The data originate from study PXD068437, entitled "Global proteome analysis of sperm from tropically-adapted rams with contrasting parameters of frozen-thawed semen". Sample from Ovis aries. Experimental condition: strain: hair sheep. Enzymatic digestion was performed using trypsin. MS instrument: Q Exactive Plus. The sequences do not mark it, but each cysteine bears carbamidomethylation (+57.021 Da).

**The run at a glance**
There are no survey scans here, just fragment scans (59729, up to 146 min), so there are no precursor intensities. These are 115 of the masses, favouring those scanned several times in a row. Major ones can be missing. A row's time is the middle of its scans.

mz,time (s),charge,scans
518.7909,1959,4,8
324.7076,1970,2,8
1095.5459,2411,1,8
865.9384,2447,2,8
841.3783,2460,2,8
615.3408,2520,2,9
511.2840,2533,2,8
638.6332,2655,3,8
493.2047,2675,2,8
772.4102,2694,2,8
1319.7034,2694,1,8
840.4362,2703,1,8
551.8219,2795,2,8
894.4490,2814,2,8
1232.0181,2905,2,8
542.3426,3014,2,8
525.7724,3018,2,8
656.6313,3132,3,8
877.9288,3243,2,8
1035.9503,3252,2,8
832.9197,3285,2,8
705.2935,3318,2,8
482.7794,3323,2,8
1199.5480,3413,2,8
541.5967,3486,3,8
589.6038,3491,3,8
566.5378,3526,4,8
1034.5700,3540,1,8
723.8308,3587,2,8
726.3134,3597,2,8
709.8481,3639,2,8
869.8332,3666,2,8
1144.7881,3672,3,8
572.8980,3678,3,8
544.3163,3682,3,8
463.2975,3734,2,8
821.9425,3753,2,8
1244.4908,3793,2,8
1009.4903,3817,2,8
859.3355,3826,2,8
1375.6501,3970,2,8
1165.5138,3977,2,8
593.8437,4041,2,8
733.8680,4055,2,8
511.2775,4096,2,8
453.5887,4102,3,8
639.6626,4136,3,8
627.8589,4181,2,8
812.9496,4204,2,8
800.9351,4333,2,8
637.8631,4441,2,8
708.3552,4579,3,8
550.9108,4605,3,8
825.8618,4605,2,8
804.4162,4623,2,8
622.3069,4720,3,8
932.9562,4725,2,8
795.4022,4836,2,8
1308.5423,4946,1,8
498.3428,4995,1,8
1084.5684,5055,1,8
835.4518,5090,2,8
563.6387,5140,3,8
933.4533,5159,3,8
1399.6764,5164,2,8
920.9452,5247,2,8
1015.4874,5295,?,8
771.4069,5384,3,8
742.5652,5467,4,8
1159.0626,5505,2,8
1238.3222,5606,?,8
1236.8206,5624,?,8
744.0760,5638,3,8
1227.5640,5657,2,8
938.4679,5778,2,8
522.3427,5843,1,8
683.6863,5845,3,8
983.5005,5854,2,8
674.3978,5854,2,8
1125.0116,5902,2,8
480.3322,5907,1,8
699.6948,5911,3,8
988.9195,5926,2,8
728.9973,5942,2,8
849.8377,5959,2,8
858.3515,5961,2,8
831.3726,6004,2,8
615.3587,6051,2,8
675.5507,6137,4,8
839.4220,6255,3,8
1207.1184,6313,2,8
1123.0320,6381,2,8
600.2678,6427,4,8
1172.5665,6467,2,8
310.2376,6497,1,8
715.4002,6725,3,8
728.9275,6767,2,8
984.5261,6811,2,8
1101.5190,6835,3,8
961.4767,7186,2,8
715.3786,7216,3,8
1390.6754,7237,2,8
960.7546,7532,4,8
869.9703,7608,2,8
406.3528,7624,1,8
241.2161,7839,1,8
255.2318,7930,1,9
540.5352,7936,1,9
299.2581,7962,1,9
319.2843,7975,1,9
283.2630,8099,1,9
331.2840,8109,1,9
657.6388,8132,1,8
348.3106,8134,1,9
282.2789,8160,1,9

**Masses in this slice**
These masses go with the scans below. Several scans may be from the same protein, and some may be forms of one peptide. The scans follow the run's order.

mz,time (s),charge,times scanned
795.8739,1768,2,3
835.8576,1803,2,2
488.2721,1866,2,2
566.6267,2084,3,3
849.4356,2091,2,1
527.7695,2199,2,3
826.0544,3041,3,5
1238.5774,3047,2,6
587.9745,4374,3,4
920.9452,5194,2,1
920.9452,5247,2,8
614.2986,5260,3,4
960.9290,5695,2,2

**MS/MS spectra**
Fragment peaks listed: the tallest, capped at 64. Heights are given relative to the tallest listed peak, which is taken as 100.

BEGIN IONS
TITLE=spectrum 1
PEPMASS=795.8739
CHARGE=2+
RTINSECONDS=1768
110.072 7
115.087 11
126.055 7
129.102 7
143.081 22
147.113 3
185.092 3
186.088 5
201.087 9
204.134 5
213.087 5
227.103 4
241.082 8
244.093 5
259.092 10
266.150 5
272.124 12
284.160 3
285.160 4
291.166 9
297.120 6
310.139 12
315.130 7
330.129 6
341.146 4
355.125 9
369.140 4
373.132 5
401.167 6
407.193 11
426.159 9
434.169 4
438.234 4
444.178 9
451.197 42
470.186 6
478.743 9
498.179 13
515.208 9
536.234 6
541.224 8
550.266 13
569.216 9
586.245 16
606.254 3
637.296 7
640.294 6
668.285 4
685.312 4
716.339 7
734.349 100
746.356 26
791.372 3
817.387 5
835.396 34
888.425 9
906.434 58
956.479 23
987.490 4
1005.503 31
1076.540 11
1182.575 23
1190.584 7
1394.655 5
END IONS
Candidate peptides:
#1 AAEENAVATPSVCSGK	firm, 99%
Peak labels:
734.349,y7
906.434,y9
451.197,y4
835.396,y8
1005.503,y10
143.081,b2
586.245,b6
550.266,y5
498.179,b5-NH3
272.124,b3
1076.540,y11
115.087,a2
259.092,int. EE
291.166,y3
569.216,b6-NH3
888.425,y9-H2O
355.125,int. EEN-H2O
515.208,b5
201.087,int. AE
241.082,int. EE-H2O
315.130,int. ENA
716.339,y7-H2O
129.102,y1-H2O
637.296,y6
1190.584,y12
401.167,b4
297.120,int. ENA-H2O
330.129,int. AEE
373.132,int. EEN
266.150,int. PSV-H2O
204.134,y2
186.088,int. NA
817.387,y8-H2O
244.093,int. EN
434.169,y4-NH3
685.312,b7
668.285,b7-NH3
987.490,y10-H2O
284.160,int. PSV
147.113,y1
185.092,int. PS

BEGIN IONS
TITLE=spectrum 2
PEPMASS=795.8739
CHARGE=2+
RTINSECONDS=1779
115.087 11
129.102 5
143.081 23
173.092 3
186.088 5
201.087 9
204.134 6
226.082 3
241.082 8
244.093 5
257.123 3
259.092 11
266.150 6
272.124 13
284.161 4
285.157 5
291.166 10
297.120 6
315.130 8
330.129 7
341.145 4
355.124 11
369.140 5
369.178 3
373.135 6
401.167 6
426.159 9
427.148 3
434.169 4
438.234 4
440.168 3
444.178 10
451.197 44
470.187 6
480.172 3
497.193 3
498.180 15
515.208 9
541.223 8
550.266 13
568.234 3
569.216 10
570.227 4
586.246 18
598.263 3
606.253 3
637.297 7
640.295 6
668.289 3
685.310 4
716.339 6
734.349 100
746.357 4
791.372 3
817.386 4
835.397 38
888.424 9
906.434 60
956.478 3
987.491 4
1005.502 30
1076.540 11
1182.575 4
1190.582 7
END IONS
The same precursor as scan 1 and at about the same time. Shared peaks include scan 1's y5, y6, y7, y8, y9, y10, y11 and y12.
Candidate peptides:
#1 AAEENAVATPSVCSGK	firm, 99%
Peak labels:
734.349,y7
906.434,y9
451.197,y4
835.397,y8
1005.502,y10
143.081,b2
586.246,b6
498.180,b5-NH3
272.124,b3
550.266,y5
355.124,int. EEN-H2O
259.092,int. EE
115.087,a2
1076.540,y11
291.166,y3
569.216,b6-NH3
888.424,y9-H2O
201.087,int. AE
515.208,b5
315.130,int. ENA
241.082,int. EE-H2O
330.129,int. AEE
637.297,y6
1190.582,y12
716.339,y7-H2O
401.167,b4
297.120,int. ENA-H2O
204.134,y2
266.150,int. PSV-H2O
373.135,int. EEN
186.088,int. NA
285.157,int. NAV
244.093,int. EN
129.102,y1-H2O
817.386,y8-H2O
685.310,b7
987.491,y10-H2O
284.161,int. PSV
434.169,y4-NH3
668.289,b7-NH3
226.082,int. EN-H2O
173.092,int. AT
568.234,b6-H2O

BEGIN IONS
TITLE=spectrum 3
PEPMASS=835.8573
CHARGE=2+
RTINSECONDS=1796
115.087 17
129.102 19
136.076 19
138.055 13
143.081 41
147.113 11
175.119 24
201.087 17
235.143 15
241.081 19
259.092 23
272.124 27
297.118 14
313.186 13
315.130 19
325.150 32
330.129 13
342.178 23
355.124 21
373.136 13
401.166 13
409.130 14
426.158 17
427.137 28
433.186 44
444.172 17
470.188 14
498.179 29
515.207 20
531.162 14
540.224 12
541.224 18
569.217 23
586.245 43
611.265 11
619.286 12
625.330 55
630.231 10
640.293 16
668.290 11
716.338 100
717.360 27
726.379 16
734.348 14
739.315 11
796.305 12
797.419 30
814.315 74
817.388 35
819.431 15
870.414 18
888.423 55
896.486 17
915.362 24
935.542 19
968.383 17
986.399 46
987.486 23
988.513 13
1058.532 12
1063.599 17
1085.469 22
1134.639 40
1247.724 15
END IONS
Against scan 1, this peptide measures about 79.97 Da heavier. Shared peaks include that scan's b2, b3, b4, b5, b6 and y1. Moved by the same mass: scan 1's y4 to 531.162, y5 to 630.231, y7 to 814.315, y8 to 915.362, y9 to 986.399.
Candidate peptides:
#1 AAEENAVATPSVCS(+79.97)GK	good, 95%
Peak labels:
716.338,y7-H3PO4
814.315,y7
888.423,y9-H3PO4
986.399,y9
433.186,y4-H3PO4
586.245,b6
143.081,b2
817.388,y8-H3PO4
498.179,b5-NH3
272.124,b3
915.362,y8
569.217,b6-NH3
987.486,y10-H3PO4
259.092,int. EE
1085.469,y10
355.124,int. EEN-H2O
515.207,b5
241.081,int. EE-H2O
315.130,int. ENA
129.102,y1-H2O
968.383,y9-H2O
115.087,a2
201.087,int. AE
444.172,int. AEEN
297.118,int. ENA-H2O
531.162,y4
330.129,int. AEE
373.136,int. EEN
401.166,b4
796.305,y7-H2O
1058.532,y11-H3PO4
619.286,y6-H3PO4
668.290,b7-NH3
147.113,y1
630.231,y5

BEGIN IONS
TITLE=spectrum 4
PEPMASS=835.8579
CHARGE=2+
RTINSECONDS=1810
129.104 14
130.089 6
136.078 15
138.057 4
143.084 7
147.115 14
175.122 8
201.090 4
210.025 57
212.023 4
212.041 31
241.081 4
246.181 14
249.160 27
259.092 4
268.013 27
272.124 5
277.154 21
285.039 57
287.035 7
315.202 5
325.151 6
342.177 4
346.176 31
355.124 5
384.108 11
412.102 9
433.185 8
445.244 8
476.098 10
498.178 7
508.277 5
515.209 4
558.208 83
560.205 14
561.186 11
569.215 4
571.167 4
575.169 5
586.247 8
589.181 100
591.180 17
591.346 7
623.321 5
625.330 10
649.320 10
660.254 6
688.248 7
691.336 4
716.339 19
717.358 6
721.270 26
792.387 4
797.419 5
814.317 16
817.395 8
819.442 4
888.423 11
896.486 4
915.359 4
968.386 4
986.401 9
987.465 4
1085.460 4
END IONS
Same precursor as scan 3 and at about the same time. Recurring here: scan 3's b3, b5, b6, y1, y7, y8, y9 and y10.
Candidate peptides:
#1 AAEENAVATPSVCS(+79.97)GK	fair, 80%
#2 AAEENAVATPS(+79.97)VCSGK	speculative, 15%
Same sequence; the site is what is uncertain.
Peak labels for the first candidate:
716.339,y7-H3PO4
814.317,y7
147.115,y1
888.423,y9-H3PO4
986.401,y9
586.247,b6
817.395,y8-H3PO4
433.185,y4-H3PO4
498.178,b5-NH3
143.084,b2
130.089,y1-NH3
272.124,b3
1085.460,y10
968.386,y9-H2O
515.209,b5
915.359,y8
569.215,b6-NH3

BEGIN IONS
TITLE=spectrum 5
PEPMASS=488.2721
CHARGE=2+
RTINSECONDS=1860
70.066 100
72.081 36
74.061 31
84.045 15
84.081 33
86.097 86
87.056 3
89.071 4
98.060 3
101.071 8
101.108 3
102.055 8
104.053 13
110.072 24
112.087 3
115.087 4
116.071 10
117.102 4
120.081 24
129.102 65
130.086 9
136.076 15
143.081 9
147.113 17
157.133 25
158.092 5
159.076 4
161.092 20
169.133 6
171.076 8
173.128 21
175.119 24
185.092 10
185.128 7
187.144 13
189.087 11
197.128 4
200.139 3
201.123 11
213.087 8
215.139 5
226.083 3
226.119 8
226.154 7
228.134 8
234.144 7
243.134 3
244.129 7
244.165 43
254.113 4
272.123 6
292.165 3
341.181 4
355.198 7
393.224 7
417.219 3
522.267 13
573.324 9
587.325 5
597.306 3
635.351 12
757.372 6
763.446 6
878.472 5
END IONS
Candidate peptides:
#1 TSTISLEPK	firm, 99%
Peak labels:
70.066,immonium P
86.097,immonium L/I
129.102,y1-H2O
244.165,y2
84.081,immonium K-NH3
74.061,a1
161.092,a2
147.113,y1
84.045,immonium E-H2O
189.087,b2
130.086,y1-NH3
573.324,y5
171.076,b2-H2O
102.055,immonium E
355.198,y3-H2O
226.154,y2-H2O
272.123,b3-H2O
101.108,immonium K

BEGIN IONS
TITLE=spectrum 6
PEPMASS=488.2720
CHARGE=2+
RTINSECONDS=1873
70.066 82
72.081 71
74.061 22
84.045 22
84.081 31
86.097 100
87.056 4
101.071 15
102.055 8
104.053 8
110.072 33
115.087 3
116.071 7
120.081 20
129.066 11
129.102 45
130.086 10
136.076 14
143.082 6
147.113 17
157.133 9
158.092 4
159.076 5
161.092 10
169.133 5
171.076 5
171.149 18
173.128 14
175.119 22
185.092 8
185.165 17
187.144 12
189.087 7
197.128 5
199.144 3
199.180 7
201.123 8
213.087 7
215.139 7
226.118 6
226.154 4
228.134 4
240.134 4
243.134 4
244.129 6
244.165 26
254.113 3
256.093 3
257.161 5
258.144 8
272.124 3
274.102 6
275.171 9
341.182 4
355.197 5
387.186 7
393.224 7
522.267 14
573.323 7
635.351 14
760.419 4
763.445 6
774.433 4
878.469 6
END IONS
The same precursor as scan 5 and at about the same time. Recurring here: scan 5's b2, y1, y2 and y5.
Candidate peptides:
#1 TSTISLEPK	firm, 98%
Peak labels:
86.097,immonium L/I
70.066,immonium P
129.102,y1-H2O
84.081,immonium K-NH3
244.165,y2
84.045,immonium E-H2O
74.061,a1
147.113,y1
161.092,a2
130.086,y1-NH3
102.055,immonium E
573.323,y5
189.087,b2
355.197,y3-H2O
171.076,b2-H2O
226.154,y2-H2O
272.124,b3-H2O

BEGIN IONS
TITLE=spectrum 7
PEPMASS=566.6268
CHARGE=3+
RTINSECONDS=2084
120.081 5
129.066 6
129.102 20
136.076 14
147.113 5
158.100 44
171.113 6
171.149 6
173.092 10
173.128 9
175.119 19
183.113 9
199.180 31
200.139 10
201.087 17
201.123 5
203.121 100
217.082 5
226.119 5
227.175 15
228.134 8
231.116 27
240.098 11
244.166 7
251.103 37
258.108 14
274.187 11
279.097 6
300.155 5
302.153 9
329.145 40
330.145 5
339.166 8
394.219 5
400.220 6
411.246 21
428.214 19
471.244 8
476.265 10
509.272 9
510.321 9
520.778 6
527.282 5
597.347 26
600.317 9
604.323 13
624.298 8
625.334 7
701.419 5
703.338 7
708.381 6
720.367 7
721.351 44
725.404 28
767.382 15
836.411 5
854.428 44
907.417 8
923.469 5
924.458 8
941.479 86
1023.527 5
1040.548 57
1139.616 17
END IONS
Candidate peptides:
#1 MVAEQVVSEQSVHVR	firm, 99%
Peak labels:
203.121,a2
941.479,y8
1040.548,y9
329.145,int. AEQ
725.404,y6
231.116,b2
597.347,y5
411.246,y3
175.119,y1
428.214,int. VAEQ
201.087,int. AE
1139.616,y10
258.108,int. EQ
240.098,int. EQ-H2O
274.187,y2
173.092,int. AE-CO
200.139,int. QV-CO
302.153,b3
471.244,y8^2+
924.458,y8-NH3
228.134,int. QV
625.334,y11-H2O^2+
708.381,y6-NH3
171.113,int. VA
520.778,y9^2+
300.155,int. VAE
394.219,y3-NH3
1023.527,y9-NH3
923.469,y8-H2O
217.082,int. SE

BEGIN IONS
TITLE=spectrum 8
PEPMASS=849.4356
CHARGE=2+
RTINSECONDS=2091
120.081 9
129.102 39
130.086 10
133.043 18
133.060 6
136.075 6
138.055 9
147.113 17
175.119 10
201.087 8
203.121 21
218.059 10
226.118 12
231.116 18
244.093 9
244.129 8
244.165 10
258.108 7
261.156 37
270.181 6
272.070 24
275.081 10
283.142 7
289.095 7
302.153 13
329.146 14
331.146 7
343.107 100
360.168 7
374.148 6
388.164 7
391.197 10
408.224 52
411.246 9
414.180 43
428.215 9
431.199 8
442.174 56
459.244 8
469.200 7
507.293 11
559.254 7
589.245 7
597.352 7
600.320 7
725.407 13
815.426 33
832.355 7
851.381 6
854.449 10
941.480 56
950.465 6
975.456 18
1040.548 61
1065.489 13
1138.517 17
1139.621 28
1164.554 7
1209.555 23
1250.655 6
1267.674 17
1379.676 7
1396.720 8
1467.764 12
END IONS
Same neutral mass as scan 7, at another charge and at about the same time. Recurring here: scan 7's b3, y1, y3, y5, y6, y8, y9 and y10.
Candidate peptides:
#1 MVAEQVVSEQSVHVR	firm, 99%
Peak labels:
1040.548,y9
941.480,y8
1139.621,y10
203.121,a2
231.116,b2
1267.674,y11
329.146,int. AEQ
302.153,b3
725.407,y6
1467.764,y13
175.119,y1
854.449,y7
411.246,y3
428.215,int. VAEQ
431.199,b4
1396.720,y12
559.254,b5
597.352,y5
1250.655,y11-NH3

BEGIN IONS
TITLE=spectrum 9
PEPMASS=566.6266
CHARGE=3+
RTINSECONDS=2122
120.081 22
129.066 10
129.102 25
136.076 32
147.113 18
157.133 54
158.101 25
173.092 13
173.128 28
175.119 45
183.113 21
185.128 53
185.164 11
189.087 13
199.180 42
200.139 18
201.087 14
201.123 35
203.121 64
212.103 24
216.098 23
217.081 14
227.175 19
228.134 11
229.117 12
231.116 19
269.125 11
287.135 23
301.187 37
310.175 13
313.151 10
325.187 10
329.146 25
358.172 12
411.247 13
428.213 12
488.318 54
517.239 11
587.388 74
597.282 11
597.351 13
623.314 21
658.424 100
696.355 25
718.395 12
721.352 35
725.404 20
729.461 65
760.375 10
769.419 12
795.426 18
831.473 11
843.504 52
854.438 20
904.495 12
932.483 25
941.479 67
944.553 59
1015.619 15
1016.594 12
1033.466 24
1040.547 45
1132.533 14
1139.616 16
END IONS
The same precursor as scan 7. The peaks in common include that scan's b2, y1, y3, y5, y6, y8, y9 and y10.
Candidate peptides:
#1 MVAEQVVSEQSVHVR	firm, 99%
Peak labels:
941.479,y8
203.121,a2
175.119,y1
1040.547,y9
725.404,y6
231.116,b2
1139.616,y10
411.247,y3
597.351,y5

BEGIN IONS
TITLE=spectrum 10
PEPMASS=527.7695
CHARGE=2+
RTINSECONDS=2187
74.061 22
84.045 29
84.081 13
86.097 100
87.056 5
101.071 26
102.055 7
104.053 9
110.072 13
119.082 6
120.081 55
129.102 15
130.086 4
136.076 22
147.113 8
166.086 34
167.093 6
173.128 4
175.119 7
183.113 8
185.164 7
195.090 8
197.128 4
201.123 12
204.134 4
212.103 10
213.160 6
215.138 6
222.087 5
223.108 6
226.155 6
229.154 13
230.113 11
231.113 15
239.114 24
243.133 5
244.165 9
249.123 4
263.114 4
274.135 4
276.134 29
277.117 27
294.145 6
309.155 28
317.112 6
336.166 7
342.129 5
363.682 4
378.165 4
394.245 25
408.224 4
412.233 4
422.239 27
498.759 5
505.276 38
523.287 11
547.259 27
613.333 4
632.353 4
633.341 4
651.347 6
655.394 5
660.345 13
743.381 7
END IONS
Candidate peptides:
#1 THPPNITQF	firm, 99%
Peak labels:
86.097,immonium L/I
120.081,immonium F
166.086,y1
84.045,immonium Q-NH3
276.134,y2-H2O
309.155,int. PPN
422.239,int. PPNI
277.117,y2-NH3
547.259,b5
101.071,immonium Q
239.114,b2
74.061,a1
660.345,b6
110.072,immonium H
523.287,int. PPNIT
230.113,int. TQ
212.103,int. PN
336.166,b3
743.381,b7-H2O
651.347,int. PPNITQ
215.138,int. IT
294.145,y2
87.056,immonium N
632.353,a6
197.128,int. IT-H2O
274.135,b5^2+
378.165,y3-NH3

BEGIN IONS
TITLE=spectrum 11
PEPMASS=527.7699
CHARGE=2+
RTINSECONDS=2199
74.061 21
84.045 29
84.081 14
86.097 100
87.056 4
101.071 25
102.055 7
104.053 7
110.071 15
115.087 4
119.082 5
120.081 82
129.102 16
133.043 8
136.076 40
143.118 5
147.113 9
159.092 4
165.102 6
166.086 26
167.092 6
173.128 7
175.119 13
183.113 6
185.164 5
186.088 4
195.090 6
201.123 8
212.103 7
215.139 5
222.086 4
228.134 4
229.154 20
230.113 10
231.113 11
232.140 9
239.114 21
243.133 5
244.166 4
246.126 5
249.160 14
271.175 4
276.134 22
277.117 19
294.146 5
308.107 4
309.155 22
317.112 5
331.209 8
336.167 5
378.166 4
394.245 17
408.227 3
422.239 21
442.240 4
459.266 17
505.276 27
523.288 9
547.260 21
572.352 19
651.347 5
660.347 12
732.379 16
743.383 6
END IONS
The same precursor as scan 10 and at about the same time. The peaks in common include that scan's b2, b3, b5, b6, y1 and y2.
Candidate peptides:
#1 THPPNITQF	firm, 99%
Peak labels:
86.097,immonium L/I
120.081,immonium F
84.045,immonium Q-NH3
166.086,y1
101.071,immonium Q
276.134,y2-H2O
309.155,int. PPN
74.061,a1
547.260,b5
239.114,b2
422.239,int. PPNI
277.117,y2-NH3
110.071,immonium H
660.347,b6
523.288,int. PPNIT
743.383,b7-H2O
651.347,int. PPNITQ
336.167,b3
294.146,y2
87.056,immonium N
378.166,y3-NH3

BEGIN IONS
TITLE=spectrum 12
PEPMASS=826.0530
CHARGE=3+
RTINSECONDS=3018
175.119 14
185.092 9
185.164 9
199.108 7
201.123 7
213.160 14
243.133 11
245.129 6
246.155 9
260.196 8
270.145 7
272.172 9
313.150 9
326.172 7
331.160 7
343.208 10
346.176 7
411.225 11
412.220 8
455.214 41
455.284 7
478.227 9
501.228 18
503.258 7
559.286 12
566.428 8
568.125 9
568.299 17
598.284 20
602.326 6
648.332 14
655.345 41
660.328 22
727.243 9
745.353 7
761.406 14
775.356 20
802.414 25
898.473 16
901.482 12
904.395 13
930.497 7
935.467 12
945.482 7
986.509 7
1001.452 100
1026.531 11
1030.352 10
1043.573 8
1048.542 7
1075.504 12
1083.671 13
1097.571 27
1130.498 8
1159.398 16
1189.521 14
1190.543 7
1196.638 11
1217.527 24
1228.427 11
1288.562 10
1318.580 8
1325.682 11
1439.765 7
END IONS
Candidate peptides:
#1 TTQFPSVQADLASEPEDTSEAPR	firm, 99%
Peak labels:
1001.452,y9
1217.527,y11
660.328,y6
775.356,y7
598.284,int. PSVQAD
501.228,y9^2+
175.119,y1
904.395,y8
559.286,y5
1075.504,b10
343.208,y3
1288.562,y12
478.227,b4
185.092,b2-H2O
313.150,b3-H2O
272.172,y2
412.220,int. PSVQ
1130.498,y10
331.160,b3
Probable co-eluting peptide: LVLEVAQHLGESTVR, charge 2, m/z 825.96; its peaks: b2 213.160, b4 455.284, y6 648.332, y8 898.473, y9 1026.531, y10 1097.571, y11 1196.638, y12 1325.682

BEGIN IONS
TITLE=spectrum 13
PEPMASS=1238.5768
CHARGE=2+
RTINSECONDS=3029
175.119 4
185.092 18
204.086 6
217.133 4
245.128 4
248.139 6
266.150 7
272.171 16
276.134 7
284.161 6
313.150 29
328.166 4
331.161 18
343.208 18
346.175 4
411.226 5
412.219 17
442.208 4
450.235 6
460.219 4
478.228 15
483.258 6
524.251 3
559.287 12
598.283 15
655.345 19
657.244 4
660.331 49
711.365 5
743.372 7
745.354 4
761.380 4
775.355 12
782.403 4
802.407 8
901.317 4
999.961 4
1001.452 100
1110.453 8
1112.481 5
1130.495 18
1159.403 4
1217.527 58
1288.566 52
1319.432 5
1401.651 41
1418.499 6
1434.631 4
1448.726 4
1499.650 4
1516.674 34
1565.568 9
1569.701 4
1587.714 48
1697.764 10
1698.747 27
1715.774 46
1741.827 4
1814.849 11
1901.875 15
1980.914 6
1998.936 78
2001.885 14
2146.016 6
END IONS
The same neutral mass as scan 12, at another charge and at about the same time. Recurring here: that scan's y3, y5, y6, y7, y9, y10, y11 and y12.
Candidate peptides:
#1 TTQFPSVQADLASEPEDTSEAPR	firm, 99%
Peak labels:
1001.452,y9
1998.936,y19
1217.527,y11
1288.566,y12
660.331,y6
1587.714,y15
1715.774,y16
1401.651,y13
1516.674,y14
313.150,b3-H2O
1698.747,y16-NH3
1130.495,y10
343.208,y3
185.092,b2-H2O
331.161,b3
412.219,int. PSVQ
272.171,y2
598.283,int. PSVQAD
478.228,b4
1901.875,y18
559.287,y5
775.355,y7
1814.849,y17
1697.764,y16-H2O
743.372,b7-H2O
266.150,int. PSV-H2O
276.134,int. QF
2146.016,y20
483.258,int. PSVQA
450.235,a4
1980.914,y19-H2O
284.161,int. PSV
248.139,int. QF-CO
1112.481,y10-H2O
761.380,b7
245.128,int. FP
1499.650,y14-NH3
460.219,b4-H2O
217.133,int. FP-CO
999.961,y19^2+
1569.701,y15-H2O
175.119,y1

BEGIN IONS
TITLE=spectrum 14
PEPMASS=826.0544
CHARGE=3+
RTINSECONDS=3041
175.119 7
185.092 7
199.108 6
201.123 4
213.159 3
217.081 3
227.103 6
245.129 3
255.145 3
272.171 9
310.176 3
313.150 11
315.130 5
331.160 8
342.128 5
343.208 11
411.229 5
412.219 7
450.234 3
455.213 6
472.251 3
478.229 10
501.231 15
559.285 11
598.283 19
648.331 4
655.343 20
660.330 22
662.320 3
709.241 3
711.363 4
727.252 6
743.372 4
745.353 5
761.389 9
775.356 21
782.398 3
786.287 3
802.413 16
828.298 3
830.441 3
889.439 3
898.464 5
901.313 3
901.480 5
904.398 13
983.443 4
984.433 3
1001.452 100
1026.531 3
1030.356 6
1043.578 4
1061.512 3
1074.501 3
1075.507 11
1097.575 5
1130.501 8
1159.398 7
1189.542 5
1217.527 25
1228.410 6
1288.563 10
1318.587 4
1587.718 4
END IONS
The same neutral mass as scan 13, at another charge and at about the same time. Recurring here: that scan's y5, y6, y7, y9, y10, y11, y12 and y15.
Candidate peptides:
#1 TTQFPSVQADLASEPEDTSEAPR	firm, 99%
Peak labels:
1001.452,y9
1217.527,y11
660.330,y6
775.356,y7
598.283,int. PSVQAD
501.231,y9^2+
904.398,y8
1075.507,b10
313.150,b3-H2O
559.285,y5
343.208,y3
1288.563,y12
478.229,b4
272.171,y2
761.389,b7
331.160,b3
1130.501,y10
412.219,int. PSVQ
175.119,y1
185.092,b2-H2O
199.108,int. EP-CO
227.103,int. EP
342.128,int. PED
315.130,int. QAD
743.372,b7-H2O
1587.718,y15
983.443,y9-H2O
450.234,a4
472.251,y4
984.433,y9-NH3
662.320,b6
889.439,b8
255.145,y2-NH3
245.129,int. FP
217.081,int. SE

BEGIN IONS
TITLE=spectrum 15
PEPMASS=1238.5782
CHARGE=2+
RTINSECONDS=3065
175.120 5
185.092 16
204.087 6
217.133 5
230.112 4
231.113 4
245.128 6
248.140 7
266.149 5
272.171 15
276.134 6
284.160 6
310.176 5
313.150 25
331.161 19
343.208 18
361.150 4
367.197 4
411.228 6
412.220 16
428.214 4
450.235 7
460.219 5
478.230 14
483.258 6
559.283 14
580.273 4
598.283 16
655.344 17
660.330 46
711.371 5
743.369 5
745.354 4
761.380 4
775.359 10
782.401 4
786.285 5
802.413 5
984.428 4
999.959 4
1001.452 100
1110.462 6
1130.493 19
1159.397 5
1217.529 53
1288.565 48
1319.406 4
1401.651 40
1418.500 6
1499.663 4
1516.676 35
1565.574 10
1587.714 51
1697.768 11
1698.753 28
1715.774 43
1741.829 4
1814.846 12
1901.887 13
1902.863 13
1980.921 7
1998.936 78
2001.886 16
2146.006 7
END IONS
The same neutral mass as scan 14, in a different charge state and at about the same time. Shared peaks include that scan's y5, y6, y7, y9, y10, y11, y12 and y15.
Candidate peptides:
#1 TTQFPSVQADLASEPEDTSEAPR	firm, 99%
Peak labels:
1001.452,y9
1998.936,y19
1217.529,y11
1587.714,y15
1288.565,y12
660.330,y6
1715.774,y16
1401.651,y13
1516.676,y14
1698.753,y16-NH3
313.150,b3-H2O
331.161,b3
1130.493,y10
343.208,y3
185.092,b2-H2O
598.283,int. PSVQAD
412.220,int. PSVQ
272.171,y2
478.230,b4
559.283,y5
1901.887,y18
1814.846,y17
1697.768,y16-H2O
775.359,y7
450.235,a4
248.140,int. QF-CO
1980.921,y19-H2O
2146.006,y20
483.258,int. PSVQA
276.134,int. QF
245.128,int. FP
284.160,int. PSV
266.149,int. PSV-H2O
743.369,b7-H2O
217.133,int. FP-CO
460.219,b4-H2O
175.120,y1
984.428,y9-NH3
761.380,b7
999.959,y19^2+
230.112,int. TQ
428.214,int. QADL
1499.663,y14-NH3

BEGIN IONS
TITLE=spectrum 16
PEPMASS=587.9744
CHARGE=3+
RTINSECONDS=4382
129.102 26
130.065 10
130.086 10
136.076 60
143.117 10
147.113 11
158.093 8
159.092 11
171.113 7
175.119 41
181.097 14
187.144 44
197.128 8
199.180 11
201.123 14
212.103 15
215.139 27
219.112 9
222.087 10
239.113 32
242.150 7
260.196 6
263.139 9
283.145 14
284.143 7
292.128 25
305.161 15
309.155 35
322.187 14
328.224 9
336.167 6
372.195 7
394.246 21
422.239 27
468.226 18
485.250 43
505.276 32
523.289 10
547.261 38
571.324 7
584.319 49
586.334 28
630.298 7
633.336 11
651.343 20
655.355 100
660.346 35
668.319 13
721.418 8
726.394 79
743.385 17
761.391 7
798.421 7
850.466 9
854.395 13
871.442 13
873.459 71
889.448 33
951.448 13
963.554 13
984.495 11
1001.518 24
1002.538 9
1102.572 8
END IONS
Compared with scan 11, the neutral mass is about 707.38 Da heavier. Recurring here: that scan's b2, b3, b5 and b6. Moved by the same mass: that scan's y1 to 873.459 (y7 here), y2 to 1001.518 (y8 here).
Candidate peptides:
#1 THPPNITQFAAVYFR	firm, 99%
Peak labels:
655.355,y5
726.394,y6
873.459,y7
136.076,immonium Y
584.319,y4
187.144,int. IT-CO
485.250,y3
175.119,y1
547.261,b5
309.155,int. PPN
660.346,b6
889.448,b8
239.113,b2
422.239,int. PPNI
215.139,int. IT
1001.518,y8
651.343,int. PPNITQ
468.226,y3-NH3
743.385,b7-H2O
212.103,int. PN
305.161,y2-NH3
322.187,y2
871.442,b8-H2O
984.495,y8-NH3
143.117,int. AV-CO
523.289,int. PPNIT
263.139,int. VY
219.112,int. FA
197.128,int. IT-H2O
1102.572,y9
158.093,y1-NH3
242.150,int. AAV
372.195,b7-H2O^2+
761.391,b7
171.113,int. AV
336.167,b3

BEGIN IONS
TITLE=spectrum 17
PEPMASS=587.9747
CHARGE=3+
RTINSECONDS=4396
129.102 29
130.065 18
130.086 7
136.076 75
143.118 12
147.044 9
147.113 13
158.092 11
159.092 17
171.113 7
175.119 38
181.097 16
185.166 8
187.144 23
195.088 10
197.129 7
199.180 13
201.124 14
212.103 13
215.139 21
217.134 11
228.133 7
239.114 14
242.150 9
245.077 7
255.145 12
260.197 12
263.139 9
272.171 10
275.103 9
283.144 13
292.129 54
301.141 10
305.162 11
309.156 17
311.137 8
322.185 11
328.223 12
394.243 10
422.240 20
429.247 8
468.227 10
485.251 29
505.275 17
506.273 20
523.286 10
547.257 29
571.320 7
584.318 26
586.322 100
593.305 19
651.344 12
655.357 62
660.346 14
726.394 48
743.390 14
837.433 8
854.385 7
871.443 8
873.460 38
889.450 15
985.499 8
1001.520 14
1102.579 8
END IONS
The same precursor as scan 16 and at about the same time. The peaks in common include scan 16's y2, y3, y4, y5, y6, y7, y8 and y9.
Candidate peptides:
#1 THPPNITQFAAVYFR	firm, 99%
Peak labels:
136.076,immonium Y
655.357,y5
726.394,y6
175.119,y1
873.460,y7
547.257,b5
485.251,y3
584.318,y4
187.144,int. IT-CO
215.139,int. IT
422.240,int. PPNI
309.156,int. PPN
889.450,b8
660.346,b6
239.114,b2
743.390,b7-H2O
1001.520,y8
283.144,int. YF-CO
212.103,int. PN
651.344,int. PPNITQ
143.118,int. AV-CO
305.162,y2-NH3
158.092,y1-NH3
322.185,y2
468.227,y3-NH3
523.286,int. PPNIT
242.150,int. AAV
263.139,int. VY
311.137,int. YF
871.443,b8-H2O
1102.579,y9
171.113,int. AV
197.129,int. IT-H2O
228.133,int. NI

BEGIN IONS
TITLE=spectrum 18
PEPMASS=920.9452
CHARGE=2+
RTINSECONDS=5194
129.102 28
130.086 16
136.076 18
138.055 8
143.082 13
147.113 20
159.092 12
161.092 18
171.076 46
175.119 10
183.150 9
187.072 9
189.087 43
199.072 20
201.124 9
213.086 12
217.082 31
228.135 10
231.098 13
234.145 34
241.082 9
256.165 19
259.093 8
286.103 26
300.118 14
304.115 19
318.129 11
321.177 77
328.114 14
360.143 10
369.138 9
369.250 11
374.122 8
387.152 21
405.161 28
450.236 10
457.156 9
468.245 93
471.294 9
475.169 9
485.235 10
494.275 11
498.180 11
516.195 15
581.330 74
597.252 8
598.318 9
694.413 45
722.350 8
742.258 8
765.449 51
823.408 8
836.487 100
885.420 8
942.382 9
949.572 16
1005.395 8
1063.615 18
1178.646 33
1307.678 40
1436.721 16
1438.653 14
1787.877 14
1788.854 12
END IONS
Candidate peptides:
#1 STDTEEDNIAALLFSSK	firm, 99%
Peak labels:
836.487,y8
468.245,y4
321.177,y3
581.330,y5
765.449,y7
171.076,b2-H2O
694.413,y6
189.087,b2
1307.678,y12
234.145,y2
1178.646,y11
217.082,int. TD
129.102,y1-H2O
405.161,b4
286.103,b3-H2O
387.152,b4-H2O
199.072,int. TD-H2O
147.113,y1
304.115,b3
256.165,int. IAA
161.092,a2
1063.615,y10
949.572,y9
1436.721,y13
130.086,y1-NH3
516.195,b5-H2O
300.118,int. TDT-H2O
231.098,int. TE
143.082,int. AA
213.086,int. TE-H2O
318.129,int. TDT
369.250,int. IAAL
450.236,y4-H2O
228.135,int. NI
360.143,int. TEE
241.082,int. EE-H2O
475.169,int. DTEE
259.093,int. EE
1005.395,b9
374.122,int. EED

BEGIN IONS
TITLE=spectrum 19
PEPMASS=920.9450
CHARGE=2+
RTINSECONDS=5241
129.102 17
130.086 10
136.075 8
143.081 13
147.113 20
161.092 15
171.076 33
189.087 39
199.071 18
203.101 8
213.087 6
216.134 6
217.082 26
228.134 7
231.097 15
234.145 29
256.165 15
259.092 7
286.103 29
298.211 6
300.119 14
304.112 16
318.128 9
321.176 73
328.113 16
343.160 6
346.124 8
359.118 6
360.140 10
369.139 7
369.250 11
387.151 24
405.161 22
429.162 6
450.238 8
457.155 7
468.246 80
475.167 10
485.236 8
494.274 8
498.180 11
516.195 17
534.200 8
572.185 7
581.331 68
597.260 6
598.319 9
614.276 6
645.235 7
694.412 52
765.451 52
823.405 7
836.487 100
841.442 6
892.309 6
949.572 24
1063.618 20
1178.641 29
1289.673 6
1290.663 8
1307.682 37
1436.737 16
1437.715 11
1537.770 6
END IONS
The same precursor as scan 18. Shared peaks include scan 18's y6, y7, y8, y9, y10, y11, y12 and y13.
Candidate peptides:
#1 STDTEEDNIAALLFSSK	firm, 99%
Peak labels:
836.487,y8
468.246,y4
321.176,y3
581.331,y5
694.412,y6
765.451,y7
189.087,b2
1307.682,y12
171.076,b2-H2O
1178.641,y11
286.103,b3-H2O
234.145,y2
217.082,int. TD
949.572,y9
387.151,b4-H2O
405.161,b4
1063.618,y10
147.113,y1
199.071,int. TD-H2O
129.102,y1-H2O
516.195,b5-H2O
304.112,b3
1436.737,y13
328.113,int. DTE-H2O
256.165,int. IAA
161.092,a2
231.097,int. TE
300.119,int. TDT-H2O
143.081,int. AA
369.250,int. IAAL
360.140,int. TEE
130.086,y1-NH3
475.167,int. DTEE
318.128,int. TDT
450.238,y4-H2O
346.124,int. DTE
1290.663,y12-NH3
203.101,int. TE-CO
534.200,b5
228.134,int. NI
645.235,b6-H2O
259.092,int. EE
359.118,int. EDN
1289.673,y12-H2O
213.087,int. TE-H2O
298.211,int. ALL
216.134,y2-H2O
1537.770,y14
343.160,int. DNI
892.309,b8

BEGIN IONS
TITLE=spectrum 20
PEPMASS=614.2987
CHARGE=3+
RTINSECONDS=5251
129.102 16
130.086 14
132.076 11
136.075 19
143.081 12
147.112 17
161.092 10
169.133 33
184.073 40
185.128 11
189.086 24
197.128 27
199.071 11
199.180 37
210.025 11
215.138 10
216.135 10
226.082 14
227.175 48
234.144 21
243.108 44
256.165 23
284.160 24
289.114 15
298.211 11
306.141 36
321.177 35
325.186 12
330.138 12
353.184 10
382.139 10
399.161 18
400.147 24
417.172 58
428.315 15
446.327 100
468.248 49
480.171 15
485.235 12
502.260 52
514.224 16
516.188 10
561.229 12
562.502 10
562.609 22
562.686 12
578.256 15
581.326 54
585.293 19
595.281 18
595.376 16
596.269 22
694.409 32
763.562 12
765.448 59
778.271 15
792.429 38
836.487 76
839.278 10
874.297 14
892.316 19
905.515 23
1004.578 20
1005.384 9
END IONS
The same neutral mass as scan 19, in a different charge state and at about the same time. Recurring here: scan 19's y1, y2, y3, y4, y5, y6, y7 and y8.
Candidate peptides:
#1 STDTEEDNIAALLFSSK	firm, 99%
Peak labels:
836.487,y8
765.448,y7
581.326,y5
468.248,y4
321.177,y3
694.409,y6
189.086,b2
256.165,int. IAA
234.144,y2
892.316,b8
147.112,y1
129.102,y1-H2O
778.271,b7
874.297,b8-H2O
130.086,y1-NH3
298.211,int. ALL
516.188,b5-H2O
216.135,y2-H2O
161.092,y3^2+
1005.384,b9

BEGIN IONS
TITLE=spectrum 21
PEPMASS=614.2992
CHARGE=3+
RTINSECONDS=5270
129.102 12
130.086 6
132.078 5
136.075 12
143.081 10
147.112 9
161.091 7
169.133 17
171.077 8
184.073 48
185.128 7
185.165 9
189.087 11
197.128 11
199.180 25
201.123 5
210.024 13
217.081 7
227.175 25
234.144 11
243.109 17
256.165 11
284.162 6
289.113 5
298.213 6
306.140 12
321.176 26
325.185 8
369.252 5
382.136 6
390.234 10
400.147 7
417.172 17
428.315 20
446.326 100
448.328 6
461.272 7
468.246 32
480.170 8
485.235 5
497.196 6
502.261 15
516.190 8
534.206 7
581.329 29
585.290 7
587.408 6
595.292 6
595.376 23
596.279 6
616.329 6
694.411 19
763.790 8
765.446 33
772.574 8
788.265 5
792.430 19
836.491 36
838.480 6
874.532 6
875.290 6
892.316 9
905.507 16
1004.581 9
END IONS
Same neutral mass as scan 18, at another charge. The peaks in common include that scan's y1, y2, y3, y4, y5, y6, y7 and y8.
Candidate peptides:
#1 STDTEEDNIAALLFSSK	firm, 99%
Peak labels:
836.491,y8
765.446,y7
468.246,y4
581.329,y5
321.176,y3
694.411,y6
129.102,y1-H2O
256.165,int. IAA
189.087,b2
234.144,y2
147.112,y1
892.316,b8
171.077,b2-H2O
516.190,b5-H2O
585.290,y16^3+
461.272,int. LLFS
161.091,y3^2+
534.206,b5
875.290,b8-NH3
130.086,y1-NH3
298.213,int. ALL
369.252,int. IAAL

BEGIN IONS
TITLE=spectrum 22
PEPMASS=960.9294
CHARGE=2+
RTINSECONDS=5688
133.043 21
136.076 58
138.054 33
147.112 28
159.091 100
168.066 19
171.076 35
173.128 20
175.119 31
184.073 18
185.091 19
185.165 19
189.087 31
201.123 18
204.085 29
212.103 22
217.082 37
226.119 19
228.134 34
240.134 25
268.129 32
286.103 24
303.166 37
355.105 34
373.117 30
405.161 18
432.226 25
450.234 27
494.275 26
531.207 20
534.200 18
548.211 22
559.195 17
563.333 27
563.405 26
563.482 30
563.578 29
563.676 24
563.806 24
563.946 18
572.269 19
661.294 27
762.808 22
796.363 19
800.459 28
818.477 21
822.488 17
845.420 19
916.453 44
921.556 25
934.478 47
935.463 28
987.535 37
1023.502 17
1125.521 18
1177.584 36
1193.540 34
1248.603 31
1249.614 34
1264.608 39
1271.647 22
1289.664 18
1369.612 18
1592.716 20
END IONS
Relative to scan 18, this peptide measures about 79.97 Da heavier. Shared peaks include scan 18's b2, b4 and y1. Moved by the same mass: that scan's y4 to 548.211, y5 to 661.294, y7 to 845.420, y8 to 916.453.
Candidate peptides:
#1 STDTEEDNIAALLFSS(+79.97)K	good, 85%
#2 STDTEEDNIAALLFS(+79.97)SK	speculative, 15%
Same sequence; the site is what is uncertain.
Peak labels for the first candidate:
916.453,y8
303.166,y3-H3PO4
171.076,b2-H2O
189.087,b2
147.112,y1
450.234,y4-H3PO4
661.294,y5
286.103,b3-H2O
548.211,y4
818.477,y8-H3PO4
845.420,y7
1289.664,y12-H3PO4
405.161,b4
534.200,b5

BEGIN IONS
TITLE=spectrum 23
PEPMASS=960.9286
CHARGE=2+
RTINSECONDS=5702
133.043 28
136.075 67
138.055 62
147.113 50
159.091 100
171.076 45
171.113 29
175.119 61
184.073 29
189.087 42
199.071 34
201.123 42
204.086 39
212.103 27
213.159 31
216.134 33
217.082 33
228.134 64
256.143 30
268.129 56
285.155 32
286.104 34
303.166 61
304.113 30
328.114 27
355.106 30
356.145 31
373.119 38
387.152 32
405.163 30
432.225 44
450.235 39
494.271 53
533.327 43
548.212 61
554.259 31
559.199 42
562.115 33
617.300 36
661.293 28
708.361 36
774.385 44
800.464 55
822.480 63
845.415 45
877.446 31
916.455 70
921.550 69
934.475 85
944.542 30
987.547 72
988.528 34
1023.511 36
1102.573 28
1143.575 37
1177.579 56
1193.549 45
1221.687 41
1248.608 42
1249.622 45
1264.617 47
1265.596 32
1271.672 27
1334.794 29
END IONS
Same precursor as scan 22 and at about the same time. Shared peaks include that scan's b2, b4, y1, y4, y5, y7 and y8.
Candidate peptides:
#1 STDTEEDNIAALLFSS(+79.97)K	good, 90%
#2 STDTEEDNIAALLFS(+79.97)SK	speculative, 10%
Same sequence; the site is what is uncertain.
Peak labels for the first candidate:
916.455,y8
548.212,y4
303.166,y3-H3PO4
147.113,y1
845.415,y7
171.076,b2-H2O
774.385,y6
189.087,b2
450.235,y4-H3PO4
1143.575,y10
286.104,b3-H2O
216.134,y2-H3PO4
387.152,b4-H2O
405.163,b4
304.113,b3
661.293,y5

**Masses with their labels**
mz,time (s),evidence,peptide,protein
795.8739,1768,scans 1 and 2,AAEENAVATPSVCSGK,CABYR
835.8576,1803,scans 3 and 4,AAEENAVATPSVCS(+79.97)GK,CABYR
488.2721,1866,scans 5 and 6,TSTISLEPK,CABYR
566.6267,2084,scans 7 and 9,MVAEQVVSEQSVHVR,CABYR
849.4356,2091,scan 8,MVAEQVVSEQSVHVR,CABYR
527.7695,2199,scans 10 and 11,THPPNITQF,CABYR
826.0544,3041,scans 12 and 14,TTQFPSVQADLASEPEDTSEAPR,CABYR
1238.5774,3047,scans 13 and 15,TTQFPSVQADLASEPEDTSEAPR,CABYR
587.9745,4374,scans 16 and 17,THPPNITQFAAVYFR,CABYR
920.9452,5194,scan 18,STDTEEDNIAALLFSSK,CABYR
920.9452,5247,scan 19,STDTEEDNIAALLFSSK,CABYR
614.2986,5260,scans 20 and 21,STDTEEDNIAALLFSSK,CABYR
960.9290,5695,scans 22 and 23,STDTEEDNIAALLFSS(+79.97)K (site uncertain),CABYR

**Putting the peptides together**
- Scans 1, 2, 3, 4, 5, 6, 7, 8, 9, 10, 11, 12, 13, 14, 15, 16, 17, 18, 19, 20, 21, 22 and 23: 7 peptides of Calcium binding tyrosine phosphorylation regulated (CABYR, A0AC11CQT3). These scans cover residues 28-42, 90-98, 103-142 and 217-247 of its 454 residues.